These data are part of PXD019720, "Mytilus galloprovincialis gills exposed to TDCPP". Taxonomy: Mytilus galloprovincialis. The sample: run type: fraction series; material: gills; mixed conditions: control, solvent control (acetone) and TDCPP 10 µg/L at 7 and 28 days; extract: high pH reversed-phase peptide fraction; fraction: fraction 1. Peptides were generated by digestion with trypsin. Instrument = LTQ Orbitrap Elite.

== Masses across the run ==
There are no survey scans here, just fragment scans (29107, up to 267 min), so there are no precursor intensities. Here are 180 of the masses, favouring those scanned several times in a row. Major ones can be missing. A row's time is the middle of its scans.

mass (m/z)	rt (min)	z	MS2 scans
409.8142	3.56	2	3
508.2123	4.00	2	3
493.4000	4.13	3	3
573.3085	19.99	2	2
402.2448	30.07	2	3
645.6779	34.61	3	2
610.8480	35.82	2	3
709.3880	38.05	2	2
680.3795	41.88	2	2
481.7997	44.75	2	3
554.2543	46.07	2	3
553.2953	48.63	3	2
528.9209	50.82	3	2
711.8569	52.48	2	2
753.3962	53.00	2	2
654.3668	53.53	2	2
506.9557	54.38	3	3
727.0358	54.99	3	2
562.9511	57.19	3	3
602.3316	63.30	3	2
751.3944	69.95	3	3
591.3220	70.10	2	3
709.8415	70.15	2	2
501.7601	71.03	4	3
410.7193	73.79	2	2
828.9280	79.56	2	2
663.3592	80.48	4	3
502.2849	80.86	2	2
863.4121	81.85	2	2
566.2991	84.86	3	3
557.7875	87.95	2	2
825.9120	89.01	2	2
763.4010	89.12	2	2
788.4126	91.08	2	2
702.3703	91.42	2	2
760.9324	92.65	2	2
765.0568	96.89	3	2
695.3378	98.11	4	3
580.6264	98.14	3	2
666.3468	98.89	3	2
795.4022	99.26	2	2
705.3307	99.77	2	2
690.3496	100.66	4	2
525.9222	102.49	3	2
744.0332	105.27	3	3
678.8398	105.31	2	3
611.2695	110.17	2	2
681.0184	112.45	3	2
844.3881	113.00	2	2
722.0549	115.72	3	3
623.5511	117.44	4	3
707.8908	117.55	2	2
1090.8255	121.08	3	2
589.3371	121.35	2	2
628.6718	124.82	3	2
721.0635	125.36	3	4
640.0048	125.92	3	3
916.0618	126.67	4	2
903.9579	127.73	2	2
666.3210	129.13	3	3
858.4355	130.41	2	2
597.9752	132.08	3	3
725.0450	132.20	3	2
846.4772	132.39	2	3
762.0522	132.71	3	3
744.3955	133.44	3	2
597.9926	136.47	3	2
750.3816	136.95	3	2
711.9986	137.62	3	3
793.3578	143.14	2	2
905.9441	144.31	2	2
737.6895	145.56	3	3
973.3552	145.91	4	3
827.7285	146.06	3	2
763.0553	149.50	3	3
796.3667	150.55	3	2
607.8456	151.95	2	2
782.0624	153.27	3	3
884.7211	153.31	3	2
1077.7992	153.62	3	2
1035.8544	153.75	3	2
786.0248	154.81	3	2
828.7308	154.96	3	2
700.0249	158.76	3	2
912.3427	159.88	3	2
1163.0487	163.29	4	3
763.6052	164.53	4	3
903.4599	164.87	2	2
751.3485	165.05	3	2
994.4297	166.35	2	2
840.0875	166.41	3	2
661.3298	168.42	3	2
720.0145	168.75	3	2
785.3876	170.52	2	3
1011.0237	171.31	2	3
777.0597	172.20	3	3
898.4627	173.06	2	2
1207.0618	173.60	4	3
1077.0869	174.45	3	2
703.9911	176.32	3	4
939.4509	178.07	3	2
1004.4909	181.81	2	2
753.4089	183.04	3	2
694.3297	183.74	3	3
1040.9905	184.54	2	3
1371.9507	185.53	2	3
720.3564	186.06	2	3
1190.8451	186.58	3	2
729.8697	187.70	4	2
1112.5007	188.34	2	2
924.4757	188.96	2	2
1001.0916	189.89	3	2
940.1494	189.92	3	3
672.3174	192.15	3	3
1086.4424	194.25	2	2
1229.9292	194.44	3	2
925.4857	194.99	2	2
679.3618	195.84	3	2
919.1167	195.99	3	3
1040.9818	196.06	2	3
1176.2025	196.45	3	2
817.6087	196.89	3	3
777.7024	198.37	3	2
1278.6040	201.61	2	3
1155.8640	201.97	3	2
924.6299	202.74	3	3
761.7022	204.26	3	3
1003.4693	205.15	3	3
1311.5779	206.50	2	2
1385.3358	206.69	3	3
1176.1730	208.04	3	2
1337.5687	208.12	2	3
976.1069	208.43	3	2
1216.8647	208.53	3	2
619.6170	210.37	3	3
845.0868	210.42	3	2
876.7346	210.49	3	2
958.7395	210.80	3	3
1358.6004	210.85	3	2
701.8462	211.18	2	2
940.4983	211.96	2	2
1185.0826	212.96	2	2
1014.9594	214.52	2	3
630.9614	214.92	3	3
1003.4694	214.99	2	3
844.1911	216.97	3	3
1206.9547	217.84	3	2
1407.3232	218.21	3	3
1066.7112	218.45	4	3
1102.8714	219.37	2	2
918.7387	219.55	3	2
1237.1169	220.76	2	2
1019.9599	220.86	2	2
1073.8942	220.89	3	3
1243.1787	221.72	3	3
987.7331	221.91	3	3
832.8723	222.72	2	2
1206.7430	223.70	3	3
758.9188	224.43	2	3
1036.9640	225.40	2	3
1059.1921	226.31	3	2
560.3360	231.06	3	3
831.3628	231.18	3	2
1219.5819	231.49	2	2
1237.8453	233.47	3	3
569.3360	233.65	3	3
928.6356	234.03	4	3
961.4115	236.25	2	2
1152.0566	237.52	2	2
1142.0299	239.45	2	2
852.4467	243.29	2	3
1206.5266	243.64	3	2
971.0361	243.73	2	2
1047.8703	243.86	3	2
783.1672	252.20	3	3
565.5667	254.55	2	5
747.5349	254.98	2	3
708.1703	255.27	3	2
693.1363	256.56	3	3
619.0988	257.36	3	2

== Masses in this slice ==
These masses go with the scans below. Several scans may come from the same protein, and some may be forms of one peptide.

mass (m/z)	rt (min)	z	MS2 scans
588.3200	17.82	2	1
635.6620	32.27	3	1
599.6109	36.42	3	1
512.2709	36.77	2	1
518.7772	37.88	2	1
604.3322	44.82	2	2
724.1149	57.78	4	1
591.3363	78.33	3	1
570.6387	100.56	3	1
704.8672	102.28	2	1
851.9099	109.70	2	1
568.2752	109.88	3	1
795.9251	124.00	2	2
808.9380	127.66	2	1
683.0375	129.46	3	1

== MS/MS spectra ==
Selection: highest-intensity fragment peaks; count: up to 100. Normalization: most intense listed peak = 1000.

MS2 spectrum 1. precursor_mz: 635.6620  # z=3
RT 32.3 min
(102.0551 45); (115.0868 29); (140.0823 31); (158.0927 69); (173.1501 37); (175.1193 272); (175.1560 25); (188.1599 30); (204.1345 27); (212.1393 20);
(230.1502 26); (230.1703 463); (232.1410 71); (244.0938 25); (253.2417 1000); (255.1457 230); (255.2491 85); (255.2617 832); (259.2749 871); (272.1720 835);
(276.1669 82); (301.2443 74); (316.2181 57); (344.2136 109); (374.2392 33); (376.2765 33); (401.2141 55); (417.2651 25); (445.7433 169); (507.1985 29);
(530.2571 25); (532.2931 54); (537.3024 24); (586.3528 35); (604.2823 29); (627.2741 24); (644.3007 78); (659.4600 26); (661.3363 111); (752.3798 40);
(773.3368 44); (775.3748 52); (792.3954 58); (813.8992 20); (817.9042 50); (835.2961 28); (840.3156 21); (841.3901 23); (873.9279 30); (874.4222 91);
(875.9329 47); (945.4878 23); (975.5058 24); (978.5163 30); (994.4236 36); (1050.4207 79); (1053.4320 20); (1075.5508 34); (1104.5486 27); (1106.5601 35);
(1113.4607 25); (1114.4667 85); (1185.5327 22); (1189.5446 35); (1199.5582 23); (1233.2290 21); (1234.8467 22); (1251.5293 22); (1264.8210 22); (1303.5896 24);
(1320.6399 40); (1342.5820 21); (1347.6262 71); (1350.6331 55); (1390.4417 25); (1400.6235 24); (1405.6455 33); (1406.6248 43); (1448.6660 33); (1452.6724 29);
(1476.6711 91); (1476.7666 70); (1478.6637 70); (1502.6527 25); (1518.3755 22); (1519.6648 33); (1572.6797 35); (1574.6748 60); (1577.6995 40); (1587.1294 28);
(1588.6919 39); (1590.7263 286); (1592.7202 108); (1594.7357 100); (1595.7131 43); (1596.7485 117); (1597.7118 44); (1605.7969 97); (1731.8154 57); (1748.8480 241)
Explained peaks: 175.1193 (y1 +R), 272.1720 (y2 +P), 401.2141 (y3 +E), 530.2571 (y4 +E), 644.3007 (y5 +N), 773.3368 (y6 +E), 344.2136 (b1 +(+229.16)-N), 532.2931 (b3 +TS), 661.3363 (b4 +E), 775.3748 (b5 +N), 158.0927 (y1-NH3), 255.1457 (y2-NH3), 627.2741 (y5-NH3), 316.2181 (a1), 417.2651 (a2), 102.0551 (Imm-E), 230.1703 (intact tag)
Peptide: (+229.16)-NTSENK(+229.16)ENEEPR
Confidence: 0.99

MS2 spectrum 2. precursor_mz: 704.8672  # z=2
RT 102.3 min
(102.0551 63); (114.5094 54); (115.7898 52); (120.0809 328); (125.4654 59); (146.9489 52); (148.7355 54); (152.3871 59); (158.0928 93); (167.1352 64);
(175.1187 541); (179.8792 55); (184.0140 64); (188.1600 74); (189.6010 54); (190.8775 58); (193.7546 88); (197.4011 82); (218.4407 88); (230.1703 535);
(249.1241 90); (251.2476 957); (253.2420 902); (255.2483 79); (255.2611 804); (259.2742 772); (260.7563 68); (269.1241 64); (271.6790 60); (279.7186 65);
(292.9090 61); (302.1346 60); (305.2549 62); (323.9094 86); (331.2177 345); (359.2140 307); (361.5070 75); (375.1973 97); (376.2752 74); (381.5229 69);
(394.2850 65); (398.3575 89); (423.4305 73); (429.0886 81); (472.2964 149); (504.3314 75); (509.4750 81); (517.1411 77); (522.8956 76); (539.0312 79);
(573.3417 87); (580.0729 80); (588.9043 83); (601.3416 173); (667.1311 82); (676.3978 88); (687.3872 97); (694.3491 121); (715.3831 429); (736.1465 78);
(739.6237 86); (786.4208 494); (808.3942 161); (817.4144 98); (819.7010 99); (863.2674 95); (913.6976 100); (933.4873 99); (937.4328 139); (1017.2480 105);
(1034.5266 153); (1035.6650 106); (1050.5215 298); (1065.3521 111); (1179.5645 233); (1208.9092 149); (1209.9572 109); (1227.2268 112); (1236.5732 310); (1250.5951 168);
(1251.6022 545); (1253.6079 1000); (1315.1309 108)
Explained peaks: 175.1187 (y1 +R), 375.1973 (y3 +AE), 694.3491 (y6 +AFT), 808.3942 (y7 +N), 937.4328 (y8 +E), 1050.5215 (y9 +I), 359.2140 (b1 +(+229.16)-E), 472.2964 (b2 +I), 601.3416 (b3 +E), 715.3831 (b4 +N), 786.4208 (b5 +A), 933.4873 (b6 +F), 1034.5266 (b7 +T), 158.0928 (y1-NH3), 331.2177 (a1), 573.3417 (a3), 687.3872 (a4), 302.1346 (int TAE), 102.0551 (Imm-E), 120.0809 (Imm-F), 230.1703 (intact tag)
Peptide: (+229.16)-EIENAFTAER
Confidence: 0.99

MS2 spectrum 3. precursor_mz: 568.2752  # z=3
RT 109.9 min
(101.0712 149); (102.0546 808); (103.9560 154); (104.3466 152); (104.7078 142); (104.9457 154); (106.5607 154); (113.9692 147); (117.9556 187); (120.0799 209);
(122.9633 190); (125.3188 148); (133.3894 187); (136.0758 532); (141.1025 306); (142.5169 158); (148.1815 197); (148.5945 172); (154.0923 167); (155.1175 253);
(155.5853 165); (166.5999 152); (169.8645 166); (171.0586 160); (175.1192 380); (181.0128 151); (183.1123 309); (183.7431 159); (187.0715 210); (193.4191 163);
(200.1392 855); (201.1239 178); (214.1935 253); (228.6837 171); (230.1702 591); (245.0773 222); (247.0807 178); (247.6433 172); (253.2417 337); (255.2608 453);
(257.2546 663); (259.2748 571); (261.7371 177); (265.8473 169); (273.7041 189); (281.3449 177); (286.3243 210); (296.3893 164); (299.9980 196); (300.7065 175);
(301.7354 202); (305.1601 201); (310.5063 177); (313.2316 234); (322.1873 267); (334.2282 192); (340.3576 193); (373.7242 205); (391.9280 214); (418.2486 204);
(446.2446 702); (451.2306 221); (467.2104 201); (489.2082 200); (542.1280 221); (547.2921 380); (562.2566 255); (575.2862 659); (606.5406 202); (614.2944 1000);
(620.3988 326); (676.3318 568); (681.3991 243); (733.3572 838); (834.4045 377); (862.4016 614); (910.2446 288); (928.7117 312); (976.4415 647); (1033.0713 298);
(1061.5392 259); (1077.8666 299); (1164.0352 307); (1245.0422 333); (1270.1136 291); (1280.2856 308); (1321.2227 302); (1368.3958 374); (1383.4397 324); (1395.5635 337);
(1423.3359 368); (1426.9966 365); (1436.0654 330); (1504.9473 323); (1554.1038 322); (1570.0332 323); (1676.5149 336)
Explained peaks: 175.1192 (y1 +R), 322.1873 (y2 +F), 451.2306 (y3 +E), 614.2944 (y4 +Y), 446.2446 (b2 +(+229.16)-SE), 575.2862 (b3 +E), 676.3318 (b4 +T), 733.3572 (b5 +G), 862.4016 (b6 +E), 976.4415 (b7 +N), 305.1601 (y2-NH3), 418.2486 (a2), 547.2921 (a3), 834.4045 (a6), 102.0546 (Imm-E), 120.0799 (Imm-F), 136.0758 (Imm-Y), 230.1702 (intact tag)
Peptide: (+229.16)-SEETGENLYEFR
Confidence: 0.99

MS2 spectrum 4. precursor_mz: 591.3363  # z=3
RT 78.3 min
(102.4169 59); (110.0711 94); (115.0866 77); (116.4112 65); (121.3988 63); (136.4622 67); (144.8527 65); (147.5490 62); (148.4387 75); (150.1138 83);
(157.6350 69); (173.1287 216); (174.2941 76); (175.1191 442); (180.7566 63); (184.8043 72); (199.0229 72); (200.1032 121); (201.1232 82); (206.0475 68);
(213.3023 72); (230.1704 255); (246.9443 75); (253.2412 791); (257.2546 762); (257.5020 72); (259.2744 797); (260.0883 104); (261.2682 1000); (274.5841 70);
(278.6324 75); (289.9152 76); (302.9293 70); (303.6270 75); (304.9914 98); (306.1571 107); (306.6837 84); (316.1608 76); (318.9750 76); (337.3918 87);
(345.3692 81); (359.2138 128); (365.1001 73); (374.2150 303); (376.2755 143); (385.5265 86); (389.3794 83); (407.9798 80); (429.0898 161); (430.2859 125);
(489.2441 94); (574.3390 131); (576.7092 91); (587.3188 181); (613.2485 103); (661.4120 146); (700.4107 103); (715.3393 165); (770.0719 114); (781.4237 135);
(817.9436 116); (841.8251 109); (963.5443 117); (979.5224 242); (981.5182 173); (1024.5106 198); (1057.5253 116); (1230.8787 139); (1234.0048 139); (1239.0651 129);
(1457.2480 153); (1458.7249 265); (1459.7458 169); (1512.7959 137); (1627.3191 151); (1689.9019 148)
Explained peaks: 175.1191 (y1 +R), 374.2150 (y3 +AQ), 489.2441 (y4 +D), 715.3393 (y6 +PE), 359.2138 (b1 +(+229.16)-E), 587.3188 (b3 +VE), 700.4107 (b4 +L), 430.2859 (a2), 230.1704 (intact tag)
Peptide: (+229.16)-EVELK(+229.16)PEDAQR
Confidence: 0.90

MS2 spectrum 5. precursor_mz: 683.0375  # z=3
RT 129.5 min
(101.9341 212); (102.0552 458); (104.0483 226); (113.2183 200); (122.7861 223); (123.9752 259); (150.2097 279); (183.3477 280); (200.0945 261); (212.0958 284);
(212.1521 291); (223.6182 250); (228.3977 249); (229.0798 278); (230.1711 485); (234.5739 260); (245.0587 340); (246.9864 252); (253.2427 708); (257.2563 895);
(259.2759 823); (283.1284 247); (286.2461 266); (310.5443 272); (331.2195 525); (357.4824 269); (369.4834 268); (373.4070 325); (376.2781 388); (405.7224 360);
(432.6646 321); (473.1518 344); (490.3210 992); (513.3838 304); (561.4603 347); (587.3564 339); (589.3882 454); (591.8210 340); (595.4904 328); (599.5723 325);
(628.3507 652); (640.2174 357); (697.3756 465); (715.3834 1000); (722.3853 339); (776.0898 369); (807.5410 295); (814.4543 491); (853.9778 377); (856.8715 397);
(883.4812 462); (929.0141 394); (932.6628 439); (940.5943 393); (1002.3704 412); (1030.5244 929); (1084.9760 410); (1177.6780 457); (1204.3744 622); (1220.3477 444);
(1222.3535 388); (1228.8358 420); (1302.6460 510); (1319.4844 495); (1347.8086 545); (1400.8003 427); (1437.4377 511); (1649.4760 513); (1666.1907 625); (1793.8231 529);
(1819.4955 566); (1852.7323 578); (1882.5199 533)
Explained peaks: 376.2781 (y1 +K(+229.16)), 490.3210 (y2 +N), 589.3882 (y3 +V), 331.2195 (b1 +(+229.16)-T), 628.3507 (b4 +PAE), 715.3834 (b5 +S), 814.4543 (b6 +V), 1030.5244 (b8 +SE), 697.3756 (b5-H2O), 883.4812 (b7-H2O), 102.0552 (Imm-E), 230.1711 (intact tag)
Peptide: (+229.16)-TPAESVSELGEEVNK(+229.16)
Confidence: 0.99

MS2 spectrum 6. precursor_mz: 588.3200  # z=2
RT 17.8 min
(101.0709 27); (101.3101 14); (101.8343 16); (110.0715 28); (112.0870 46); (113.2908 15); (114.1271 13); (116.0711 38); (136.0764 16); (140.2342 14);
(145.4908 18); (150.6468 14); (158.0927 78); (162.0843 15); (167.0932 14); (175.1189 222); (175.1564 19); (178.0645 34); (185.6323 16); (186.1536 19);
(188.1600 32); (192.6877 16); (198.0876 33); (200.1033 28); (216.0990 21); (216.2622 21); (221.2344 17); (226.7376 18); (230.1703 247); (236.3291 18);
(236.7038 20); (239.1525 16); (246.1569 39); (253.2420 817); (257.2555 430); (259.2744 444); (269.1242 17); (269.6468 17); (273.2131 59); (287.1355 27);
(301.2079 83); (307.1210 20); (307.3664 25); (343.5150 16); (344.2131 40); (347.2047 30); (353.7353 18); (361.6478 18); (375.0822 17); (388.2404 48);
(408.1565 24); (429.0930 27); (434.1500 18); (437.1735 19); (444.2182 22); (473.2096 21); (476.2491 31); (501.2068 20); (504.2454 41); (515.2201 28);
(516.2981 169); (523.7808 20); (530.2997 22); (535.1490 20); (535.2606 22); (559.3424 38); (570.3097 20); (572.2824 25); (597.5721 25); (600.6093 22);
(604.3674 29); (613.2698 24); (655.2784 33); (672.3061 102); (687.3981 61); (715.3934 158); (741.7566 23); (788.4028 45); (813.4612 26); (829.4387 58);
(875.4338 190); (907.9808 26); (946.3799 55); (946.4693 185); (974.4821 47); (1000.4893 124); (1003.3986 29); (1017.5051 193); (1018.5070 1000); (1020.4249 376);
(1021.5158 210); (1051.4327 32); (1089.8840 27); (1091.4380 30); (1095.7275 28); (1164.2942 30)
Explained peaks: 175.1189 (y1 +R), 246.1569 (y2 +A), 347.2047 (y3 +T), 788.4028 (y7), 875.4338 (y8 +S), 301.2079 (b1 +(+229.16)-A), 388.2404 (b2 +S), 516.2981 (b3 +Q), 715.3934 (b5 +AQ), 829.4387 (b6 +N), 158.0927 (y1-NH3), 444.2182 (y4-NH3), 572.2824 (y5-NH3), 570.3097 (b4-NH3), 273.2131 (a1), 687.3981 (a5), 101.0709 (Imm-Q), 112.0870 (Imm-R-NH3), 230.1703 (intact tag)
Peptide: (+229.16)-ASQAQNTAR
Confidence: 0.99

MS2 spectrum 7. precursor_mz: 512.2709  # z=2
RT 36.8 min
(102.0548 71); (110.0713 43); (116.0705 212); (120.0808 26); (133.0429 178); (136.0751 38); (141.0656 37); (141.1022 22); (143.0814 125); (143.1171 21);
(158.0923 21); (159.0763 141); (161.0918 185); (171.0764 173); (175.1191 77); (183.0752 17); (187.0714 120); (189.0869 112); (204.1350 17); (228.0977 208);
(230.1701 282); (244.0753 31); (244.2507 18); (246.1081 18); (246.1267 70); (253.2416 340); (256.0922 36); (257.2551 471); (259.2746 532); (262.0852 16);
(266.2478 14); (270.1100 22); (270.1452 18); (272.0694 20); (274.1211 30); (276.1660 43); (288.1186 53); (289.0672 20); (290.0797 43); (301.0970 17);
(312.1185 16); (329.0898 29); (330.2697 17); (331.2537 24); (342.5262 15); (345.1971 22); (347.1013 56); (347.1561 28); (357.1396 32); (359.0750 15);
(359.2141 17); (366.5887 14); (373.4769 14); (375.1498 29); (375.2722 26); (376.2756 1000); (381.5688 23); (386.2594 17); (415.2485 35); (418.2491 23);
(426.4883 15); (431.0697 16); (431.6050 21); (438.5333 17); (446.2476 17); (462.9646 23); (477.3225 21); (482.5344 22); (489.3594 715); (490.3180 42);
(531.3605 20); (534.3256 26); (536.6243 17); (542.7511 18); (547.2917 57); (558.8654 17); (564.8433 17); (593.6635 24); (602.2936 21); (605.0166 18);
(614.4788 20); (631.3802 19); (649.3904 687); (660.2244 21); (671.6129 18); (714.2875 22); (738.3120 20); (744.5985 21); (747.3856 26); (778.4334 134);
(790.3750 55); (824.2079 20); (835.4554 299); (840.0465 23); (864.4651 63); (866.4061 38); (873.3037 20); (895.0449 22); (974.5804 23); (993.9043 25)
Explained peaks: 376.2756 (y1 +K(+229.16)), 489.3594 (y2 +L), 649.3904 (y3 +C(+57.02)), 778.4334 (y4 +E), 835.4554 (y5 +G), 189.0869 (b2 +ST), 246.1081 (b3 +G), 375.1498 (b4 +E), 631.3802 (y3-H2O), 171.0764 (b2-H2O), 228.0977 (b3-H2O), 357.1396 (b4-H2O), 161.0918 (a2), 347.1561 (a4), 141.0656 (int TG-H2O), 159.0763 (int TG), 187.0714 (int GE), 246.1267 (int C(+57.02)L-CO), 262.0852 (int EC(+57.02)-CO), 270.1100 (int TGE-H2O), 272.0694 (int EC(+57.02)-H2O), 274.1211 (int C(+57.02)L), 288.1186 (int TGE), 290.0797 (int EC(+57.02)), 329.0898 (int GEC(+57.02)-H2O), 347.1013 (int GEC(+57.02)), 102.0548 (Imm-E), 133.0429 (Imm-C(cam)), 230.1701 (intact tag)
Peptide: STGEC(+57.02)LK(+229.16)
Confidence: 0.95

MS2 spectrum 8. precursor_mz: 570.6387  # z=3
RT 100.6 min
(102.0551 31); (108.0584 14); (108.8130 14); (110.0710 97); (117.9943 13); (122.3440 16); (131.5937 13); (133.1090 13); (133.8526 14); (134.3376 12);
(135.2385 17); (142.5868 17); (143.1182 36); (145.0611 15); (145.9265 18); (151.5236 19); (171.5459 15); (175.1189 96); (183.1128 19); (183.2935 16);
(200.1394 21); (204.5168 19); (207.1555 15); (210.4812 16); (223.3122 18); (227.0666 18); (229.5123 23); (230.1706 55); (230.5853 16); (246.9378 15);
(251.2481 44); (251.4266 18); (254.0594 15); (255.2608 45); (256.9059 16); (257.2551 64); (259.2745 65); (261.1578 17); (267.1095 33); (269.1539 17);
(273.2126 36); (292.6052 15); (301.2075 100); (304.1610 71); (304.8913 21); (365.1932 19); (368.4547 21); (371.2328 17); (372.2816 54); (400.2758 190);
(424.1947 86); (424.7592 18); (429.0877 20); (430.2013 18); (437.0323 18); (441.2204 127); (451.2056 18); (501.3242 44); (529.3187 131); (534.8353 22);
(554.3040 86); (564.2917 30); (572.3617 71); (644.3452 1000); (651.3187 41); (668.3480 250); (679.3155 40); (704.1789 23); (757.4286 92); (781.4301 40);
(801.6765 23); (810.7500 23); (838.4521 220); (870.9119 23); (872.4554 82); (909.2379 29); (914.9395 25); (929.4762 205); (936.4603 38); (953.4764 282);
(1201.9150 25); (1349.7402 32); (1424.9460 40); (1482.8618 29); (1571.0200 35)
Explained peaks: 175.1189 (y1 +R), 304.1610 (y2 +E), 441.2204 (y3 +H), 554.3040 (y4 +I), 668.3480 (y5 +N), 781.4301 (y6 +L), 838.4521 (y7 +G), 953.4764 (y8 +N(+0.98)), 301.2075 (b1 +(+229.16)-A), 400.2758 (b2 +V), 529.3187 (b3 +E), 644.3452 (b4 +D), 757.4286 (b5 +L), 872.4554 (b6 +N(+0.98)), 929.4762 (b7 +G), 424.1947 (y3-NH3), 651.3187 (y5-NH3), 936.4603 (y8-NH3), 273.2126 (a1), 372.2816 (a2), 501.3242 (a3), 267.1095 (int HE), 365.1932 (int NIH), 102.0551 (Imm-E), 110.0710 (Imm-H), 230.1706 (intact tag)
Peptide: (+229.16)-AVEDLN(+0.98)GLNIHER
Confidence: 0.99

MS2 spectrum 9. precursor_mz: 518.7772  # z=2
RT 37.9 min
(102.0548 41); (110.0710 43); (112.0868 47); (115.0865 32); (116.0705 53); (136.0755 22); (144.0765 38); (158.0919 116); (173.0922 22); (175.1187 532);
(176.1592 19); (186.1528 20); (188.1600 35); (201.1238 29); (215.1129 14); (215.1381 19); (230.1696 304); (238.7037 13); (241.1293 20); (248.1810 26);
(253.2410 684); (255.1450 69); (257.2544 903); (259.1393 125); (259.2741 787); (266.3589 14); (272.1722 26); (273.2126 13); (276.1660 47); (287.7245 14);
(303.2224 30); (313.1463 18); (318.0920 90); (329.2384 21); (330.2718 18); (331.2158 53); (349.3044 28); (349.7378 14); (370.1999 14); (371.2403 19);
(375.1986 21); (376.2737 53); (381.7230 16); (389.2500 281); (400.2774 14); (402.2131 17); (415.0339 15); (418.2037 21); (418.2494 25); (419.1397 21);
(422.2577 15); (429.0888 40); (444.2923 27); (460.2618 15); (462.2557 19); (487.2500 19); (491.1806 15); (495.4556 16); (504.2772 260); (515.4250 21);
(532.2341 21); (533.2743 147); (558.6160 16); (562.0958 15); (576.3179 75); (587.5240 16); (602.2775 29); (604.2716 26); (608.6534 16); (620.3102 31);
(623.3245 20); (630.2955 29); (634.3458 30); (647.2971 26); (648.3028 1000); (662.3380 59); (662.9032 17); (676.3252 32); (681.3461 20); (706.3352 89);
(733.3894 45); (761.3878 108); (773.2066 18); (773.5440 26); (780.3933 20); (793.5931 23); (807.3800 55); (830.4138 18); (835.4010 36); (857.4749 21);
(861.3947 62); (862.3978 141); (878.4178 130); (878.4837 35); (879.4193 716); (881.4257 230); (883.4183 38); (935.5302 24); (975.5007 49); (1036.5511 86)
Explained peaks: 175.1187 (y1 +R), 276.1660 (y2 +T), 389.2500 (y3 +I), 504.2772 (y4 +D), 706.3352 (y6 +SD), 331.2158 (b1 +(+229.16)-T), 418.2494 (b2 +S), 533.2743 (b3 +D), 648.3028 (b4 +D), 761.3878 (b5 +I), 158.0919 (y1-NH3), 259.1393 (y2-NH3), 371.2403 (y3-H2O), 487.2500 (y4-NH3), 602.2775 (y5-NH3), 630.2955 (b4-H2O), 303.2224 (a1), 620.3102 (a4), 733.3894 (a5), 1036.5511 (precursor), 318.0920 (int SDD), 112.0868 (Imm-R-NH3), 230.1696 (intact tag)
Peptide: (+229.16)-TSDDITR
Confidence: 0.98

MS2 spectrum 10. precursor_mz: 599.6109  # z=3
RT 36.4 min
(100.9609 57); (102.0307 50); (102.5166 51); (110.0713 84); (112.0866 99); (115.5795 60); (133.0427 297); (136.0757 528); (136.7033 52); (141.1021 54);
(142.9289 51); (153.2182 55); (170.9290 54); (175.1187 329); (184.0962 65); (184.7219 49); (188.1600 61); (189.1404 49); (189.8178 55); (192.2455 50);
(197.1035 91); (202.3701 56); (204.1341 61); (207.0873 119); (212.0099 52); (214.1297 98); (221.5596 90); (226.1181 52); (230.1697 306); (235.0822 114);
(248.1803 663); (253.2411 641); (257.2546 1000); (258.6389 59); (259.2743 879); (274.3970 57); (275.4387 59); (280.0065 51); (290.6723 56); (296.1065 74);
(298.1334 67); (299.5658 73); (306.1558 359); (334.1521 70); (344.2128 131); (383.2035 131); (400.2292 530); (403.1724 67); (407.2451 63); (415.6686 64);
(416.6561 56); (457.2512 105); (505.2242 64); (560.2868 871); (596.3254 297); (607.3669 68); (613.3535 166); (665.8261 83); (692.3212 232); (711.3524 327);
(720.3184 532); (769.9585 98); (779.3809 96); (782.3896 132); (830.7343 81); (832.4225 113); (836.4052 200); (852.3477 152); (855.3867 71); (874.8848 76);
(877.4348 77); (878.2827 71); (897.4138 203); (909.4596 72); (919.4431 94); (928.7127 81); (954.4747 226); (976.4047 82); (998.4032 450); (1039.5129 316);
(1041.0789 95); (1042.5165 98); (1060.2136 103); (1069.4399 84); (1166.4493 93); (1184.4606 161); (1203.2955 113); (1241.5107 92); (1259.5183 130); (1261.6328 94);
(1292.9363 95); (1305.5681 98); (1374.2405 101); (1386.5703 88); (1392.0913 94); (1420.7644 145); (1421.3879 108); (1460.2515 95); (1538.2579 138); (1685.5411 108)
Explained peaks: 175.1187 (y1 +R), 400.2292 (y3 +PQ), 613.3535 (y5 +GR), 344.2128 (b1 +(+229.16)-N), 560.2868 (b3 +TD), 720.3184 (b4 +C(+57.02)), 998.4032 (b6 +YD), 1069.4399 (b7 +A), 1184.4606 (b8 +N(+0.98)), 383.2035 (y3-NH3), 596.3254 (y5-NH3), 711.3524 (y6-NH3), 782.3896 (y7-NH3), 897.4138 (y8-NH3), 1166.4493 (b8-H2O), 692.3212 (a4), 112.0866 (Imm-R-NH3), 133.0427 (Imm-C(cam)), 136.0757 (Imm-Y), 230.1697 (intact tag)
Peptide: (+229.16)-NTDC(+57.02)YDAN(+0.98)GRPQR
Confidence: 0.90

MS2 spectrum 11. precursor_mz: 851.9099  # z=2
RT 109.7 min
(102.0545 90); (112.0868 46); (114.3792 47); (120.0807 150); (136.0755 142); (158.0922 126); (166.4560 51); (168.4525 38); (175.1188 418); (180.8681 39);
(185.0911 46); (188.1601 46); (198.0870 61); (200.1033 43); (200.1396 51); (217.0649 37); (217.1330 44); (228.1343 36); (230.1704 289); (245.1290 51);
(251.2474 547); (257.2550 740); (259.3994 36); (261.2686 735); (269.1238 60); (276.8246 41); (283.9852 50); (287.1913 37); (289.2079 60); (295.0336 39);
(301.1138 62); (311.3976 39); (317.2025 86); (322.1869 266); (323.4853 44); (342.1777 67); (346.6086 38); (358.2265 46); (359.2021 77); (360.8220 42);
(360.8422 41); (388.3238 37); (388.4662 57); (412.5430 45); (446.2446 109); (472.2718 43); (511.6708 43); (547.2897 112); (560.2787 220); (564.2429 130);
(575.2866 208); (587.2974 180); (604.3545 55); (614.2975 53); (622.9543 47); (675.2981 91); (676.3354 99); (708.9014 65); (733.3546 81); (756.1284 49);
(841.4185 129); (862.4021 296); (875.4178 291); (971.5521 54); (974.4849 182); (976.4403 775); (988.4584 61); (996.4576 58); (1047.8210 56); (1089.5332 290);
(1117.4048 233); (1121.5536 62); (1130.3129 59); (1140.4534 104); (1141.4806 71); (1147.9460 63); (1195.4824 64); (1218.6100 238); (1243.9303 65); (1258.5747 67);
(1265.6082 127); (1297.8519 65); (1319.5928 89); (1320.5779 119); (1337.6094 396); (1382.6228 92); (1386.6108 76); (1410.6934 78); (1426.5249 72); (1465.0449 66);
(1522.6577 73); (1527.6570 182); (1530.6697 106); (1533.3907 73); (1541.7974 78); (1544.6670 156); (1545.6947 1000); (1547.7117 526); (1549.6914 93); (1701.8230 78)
The same neutral mass as scan 3, in a different charge state and at about the same time. The peaks in common include scan 3's b3, b4, b5, b6, b7, y1, y2 and y4.
Explained peaks: 175.1188 (y1 +R), 322.1869 (y2 +F), 614.2975 (y4 +YE), 841.4185 (y6 +NL), 1386.6108 (y11), 317.2025 (b1 +(+229.16)-S), 446.2446 (b2 +E), 575.2866 (b3 +E), 676.3354 (b4 +T), 733.3546 (b5 +G), 862.4021 (b6 +E), 976.4403 (b7 +N), 1089.5332 (b8 +L), 158.0922 (y1-NH3), 289.2079 (a1), 547.2897 (a3), 301.1138 (int GEN), 102.0545 (Imm-E), 112.0868 (Imm-R-NH3), 120.0807 (Imm-F), 136.0755 (Imm-Y), 230.1704 (intact tag)
Peptide: (+229.16)-SEETGENLYEFR
Confidence: 0.99
Another precursor seems to contribute: (+229.16)-GANDFMC(+57.02)DEMER (2+), giving 358.2265 (b2), 472.2718 (b3), 564.2429 (y4), 587.2974 (b4), 1117.4048 (y8)

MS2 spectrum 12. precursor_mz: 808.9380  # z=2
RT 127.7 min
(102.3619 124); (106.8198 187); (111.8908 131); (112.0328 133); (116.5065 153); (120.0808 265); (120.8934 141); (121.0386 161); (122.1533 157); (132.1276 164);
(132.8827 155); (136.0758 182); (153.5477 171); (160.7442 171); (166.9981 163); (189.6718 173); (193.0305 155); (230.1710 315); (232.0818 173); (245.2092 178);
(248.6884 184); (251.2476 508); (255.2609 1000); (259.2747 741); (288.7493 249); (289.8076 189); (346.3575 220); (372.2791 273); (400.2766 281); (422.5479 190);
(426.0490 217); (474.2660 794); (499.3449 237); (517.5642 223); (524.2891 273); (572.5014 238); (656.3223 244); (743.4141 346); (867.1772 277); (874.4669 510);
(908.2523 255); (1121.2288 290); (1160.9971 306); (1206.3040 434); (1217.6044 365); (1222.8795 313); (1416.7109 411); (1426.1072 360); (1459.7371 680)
Explained peaks: 474.2660 (y4), 874.4669 (y8), 1217.6044 (y11 +VED), 400.2766 (b2 +(+229.16)-GL), 499.3449 (b3 +V), 743.4141 (b5 +ED), 372.2791 (a2), 230.1710 (intact tag)
Peptide: (+229.16)-GLVEDTAIDGIER
Confidence: 0.90

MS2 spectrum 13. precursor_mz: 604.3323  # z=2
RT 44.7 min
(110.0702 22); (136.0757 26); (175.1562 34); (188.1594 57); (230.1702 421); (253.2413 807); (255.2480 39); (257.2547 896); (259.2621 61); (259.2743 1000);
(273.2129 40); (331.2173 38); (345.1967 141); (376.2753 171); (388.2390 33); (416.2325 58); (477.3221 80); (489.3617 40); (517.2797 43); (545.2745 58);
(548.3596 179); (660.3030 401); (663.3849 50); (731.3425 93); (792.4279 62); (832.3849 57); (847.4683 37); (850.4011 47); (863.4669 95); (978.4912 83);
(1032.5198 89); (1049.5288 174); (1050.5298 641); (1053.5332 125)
Explained peaks: 376.2753 (y1 +K(+229.16)), 477.3221 (y2 +T), 548.3596 (y3 +A), 663.3849 (y4 +D), 792.4279 (y5 +E), 863.4669 (y6 +A), 345.1967 (b1 +(+229.16)-D), 416.2325 (b2 +A), 545.2745 (b3 +E), 660.3030 (b4 +D), 731.3425 (b5 +A), 832.3849 (b6 +T), 388.2390 (a2), 517.2797 (a3), 230.1702 (intact tag)
Peptide: (+229.16)-DAEDATK(+229.16)
Confidence: 0.99

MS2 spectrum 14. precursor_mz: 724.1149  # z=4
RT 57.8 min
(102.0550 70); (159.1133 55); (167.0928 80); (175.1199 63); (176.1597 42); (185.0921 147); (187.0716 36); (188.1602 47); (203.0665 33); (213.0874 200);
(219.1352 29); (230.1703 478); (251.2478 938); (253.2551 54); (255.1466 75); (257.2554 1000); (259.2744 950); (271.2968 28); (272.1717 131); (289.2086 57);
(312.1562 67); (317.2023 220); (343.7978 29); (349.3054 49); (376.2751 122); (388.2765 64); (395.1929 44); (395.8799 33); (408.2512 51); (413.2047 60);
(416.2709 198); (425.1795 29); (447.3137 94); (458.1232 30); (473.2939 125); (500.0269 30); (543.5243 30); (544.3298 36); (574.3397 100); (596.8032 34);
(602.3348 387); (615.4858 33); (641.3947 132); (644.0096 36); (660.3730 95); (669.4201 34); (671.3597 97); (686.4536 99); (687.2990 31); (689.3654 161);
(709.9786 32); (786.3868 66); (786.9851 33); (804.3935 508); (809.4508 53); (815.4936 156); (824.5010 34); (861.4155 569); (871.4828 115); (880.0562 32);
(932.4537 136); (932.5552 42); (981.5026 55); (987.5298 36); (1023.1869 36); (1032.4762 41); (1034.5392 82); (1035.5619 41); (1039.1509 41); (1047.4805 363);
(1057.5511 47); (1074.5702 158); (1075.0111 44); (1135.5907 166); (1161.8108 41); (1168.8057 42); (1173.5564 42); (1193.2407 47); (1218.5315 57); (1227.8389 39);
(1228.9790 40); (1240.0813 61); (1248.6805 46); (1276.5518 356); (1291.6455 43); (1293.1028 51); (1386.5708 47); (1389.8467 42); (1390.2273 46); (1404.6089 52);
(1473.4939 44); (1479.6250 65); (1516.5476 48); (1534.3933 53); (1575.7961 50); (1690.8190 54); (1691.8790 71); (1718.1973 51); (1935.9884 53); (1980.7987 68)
Explained peaks: 175.1199 (y1 +R), 272.1717 (y2 +P), 686.4536 (y4 +GK(+229.16)), 815.4936 (y5 +E), 408.2512 (y5++), 1074.5702 (y8 +SGD), 809.4508 (y11++ +EGK(+229.16)), 981.5026 (y14++ +DND), 317.2023 (b1 +(+229.16)-S), 416.2709 (b2 +V), 473.2939 (b3 +G), 602.3348 (b4 +E), 689.3654 (b5 +S), 804.3935 (b6 +D), 861.4155 (b7 +G), 932.4537 (b8 +A), 1047.4805 (b9 +D), 1276.5518 (b11 +ND), 255.1466 (y2-NH3), 669.4201 (y4-NH3), 1057.5511 (y8-NH3), 671.3597 (b5-H2O), 786.3868 (b6-H2O), 289.2086 (a1), 388.2765 (a2), 574.3397 (a4), 544.3298 (int EGK(+229.16)), 102.0550 (Imm-E), 230.1703 (intact tag)
Peptide: (+229.16)-SVGESDGADNDEGK(+229.16)SGDEGK(+229.16)PR
Confidence: 0.99

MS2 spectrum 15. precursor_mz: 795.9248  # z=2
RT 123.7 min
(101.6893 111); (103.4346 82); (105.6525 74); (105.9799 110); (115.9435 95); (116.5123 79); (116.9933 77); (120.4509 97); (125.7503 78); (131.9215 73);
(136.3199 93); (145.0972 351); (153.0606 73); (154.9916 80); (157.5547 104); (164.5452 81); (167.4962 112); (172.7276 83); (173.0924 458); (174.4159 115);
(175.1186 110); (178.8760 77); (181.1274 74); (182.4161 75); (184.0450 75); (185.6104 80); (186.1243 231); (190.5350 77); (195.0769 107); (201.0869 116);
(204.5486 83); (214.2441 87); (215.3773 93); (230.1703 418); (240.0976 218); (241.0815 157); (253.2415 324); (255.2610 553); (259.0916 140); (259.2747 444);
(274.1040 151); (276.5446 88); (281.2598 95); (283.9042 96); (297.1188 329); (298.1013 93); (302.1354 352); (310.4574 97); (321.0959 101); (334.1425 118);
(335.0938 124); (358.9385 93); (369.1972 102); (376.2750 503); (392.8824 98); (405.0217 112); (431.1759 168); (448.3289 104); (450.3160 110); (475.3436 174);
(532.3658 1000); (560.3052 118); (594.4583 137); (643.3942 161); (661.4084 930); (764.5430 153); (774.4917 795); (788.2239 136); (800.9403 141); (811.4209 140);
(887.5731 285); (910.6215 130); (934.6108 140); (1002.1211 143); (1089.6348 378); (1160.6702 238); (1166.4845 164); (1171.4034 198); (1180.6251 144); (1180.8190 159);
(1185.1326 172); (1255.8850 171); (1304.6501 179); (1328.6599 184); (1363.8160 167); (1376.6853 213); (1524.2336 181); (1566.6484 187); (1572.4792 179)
Explained peaks: 376.2750 (y1 +K(+229.16)), 475.3436 (y2 +V), 532.3658 (y3 +G), 661.4084 (y4 +E), 774.4917 (y5 +L), 887.5731 (y6 +L), 1089.6348 (y8 +DS), 1160.6702 (y9 +A), 173.0924 (b2 +TA), 302.1354 (b3 +E), 431.1759 (b4 +E), 643.3942 (y4-H2O), 145.0972 (a2), 274.1040 (int ADS), 230.1703 (intact tag)
Peptide: TAEEADSLLEGVK(+229.16)
Confidence: 0.99

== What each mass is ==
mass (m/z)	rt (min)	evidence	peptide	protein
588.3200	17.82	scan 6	(+229.16)-ASQAQNTAR	Laminin, gamma 1 (A0A8B6GPC6)
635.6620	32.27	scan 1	(+229.16)-NTSENK(+229.16)ENEEPR	Methenyltetrahydrofolate synthase domain-containing protein (A0A8B6HRA5)
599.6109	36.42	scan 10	(+229.16)-NTDC(+57.02)YDAN(+0.98)GRPQR	Laminin, gamma 1 (A0A8B6GPC6)
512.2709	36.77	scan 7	STGEC(+57.02)LK(+229.16)	Laminin, gamma 1 (A0A8B6GPC6)
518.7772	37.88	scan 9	(+229.16)-TSDDITR	Laminin, gamma 1 (A0A8B6GPC6)
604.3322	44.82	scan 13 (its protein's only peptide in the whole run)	(+229.16)-DAEDATK(+229.16)	Splicing factor, arginine/serine-rich 3 (A0A8B6HGF0) (rests on one peptide)
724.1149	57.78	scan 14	(+229.16)-SVGESDGADNDEGK(+229.16)SGDEGK(+229.16)PR	Methenyltetrahydrofolate synthase domain-containing protein (A0A8B6HRA5)
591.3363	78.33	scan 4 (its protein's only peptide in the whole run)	(+229.16)-EVELK(+229.16)PEDAQR	Protein XRP2 (A0A8B6DNU6) (rests on one peptide)
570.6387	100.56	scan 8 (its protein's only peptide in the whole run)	(+229.16)-AVEDLN(+0.98)GLNIHER	Polyadenylate-binding protein (A0A8B6FFL0) (rests on one peptide)
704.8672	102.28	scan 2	(+229.16)-EIENAFTAER	Dynein regulatry complex protein 1 (A0A8B6DGU4)
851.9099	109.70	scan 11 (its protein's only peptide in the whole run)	(+229.16)-SEETGENLYEFR	Carboxylic ester hydrolase (A0A8B6FDR5) (rests on one peptide)
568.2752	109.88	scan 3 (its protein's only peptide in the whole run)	(+229.16)-SEETGENLYEFR	Carboxylic ester hydrolase (A0A8B6FDR5) (rests on one peptide)
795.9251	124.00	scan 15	TAEEADSLLEGVK(+229.16)	Enolase-phosphatase E1 (A0A8B6D901)
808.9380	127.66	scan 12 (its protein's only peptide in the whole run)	(+229.16)-GLVEDTAIDGIER	Dynein assembly factor 2, axonemal (A0A8B6DH89) (rests on one peptide)
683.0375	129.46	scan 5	(+229.16)-TPAESVSELGEEVNK(+229.16)	Methenyltetrahydrofolate synthase domain-containing protein (A0A8B6HRA5)

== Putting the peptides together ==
- Scans 1, 5 and 14: 3 peptides of Methenyltetrahydrofolate synthase domain-containing protein (MGAL_10B085656, A0A8B6HRA5). These scans cover residues 5-19, 358-369 and 379-400 of its 542 residues.
- Scans 6, 7, 9 and 10: 4 peptides of Laminin, gamma 1 (MGAL_10B079776, A0A8B6GPC6). These scans cover residues 56-68, 868-874, 1254-1260 and 1527-1535 of its 1643 residues.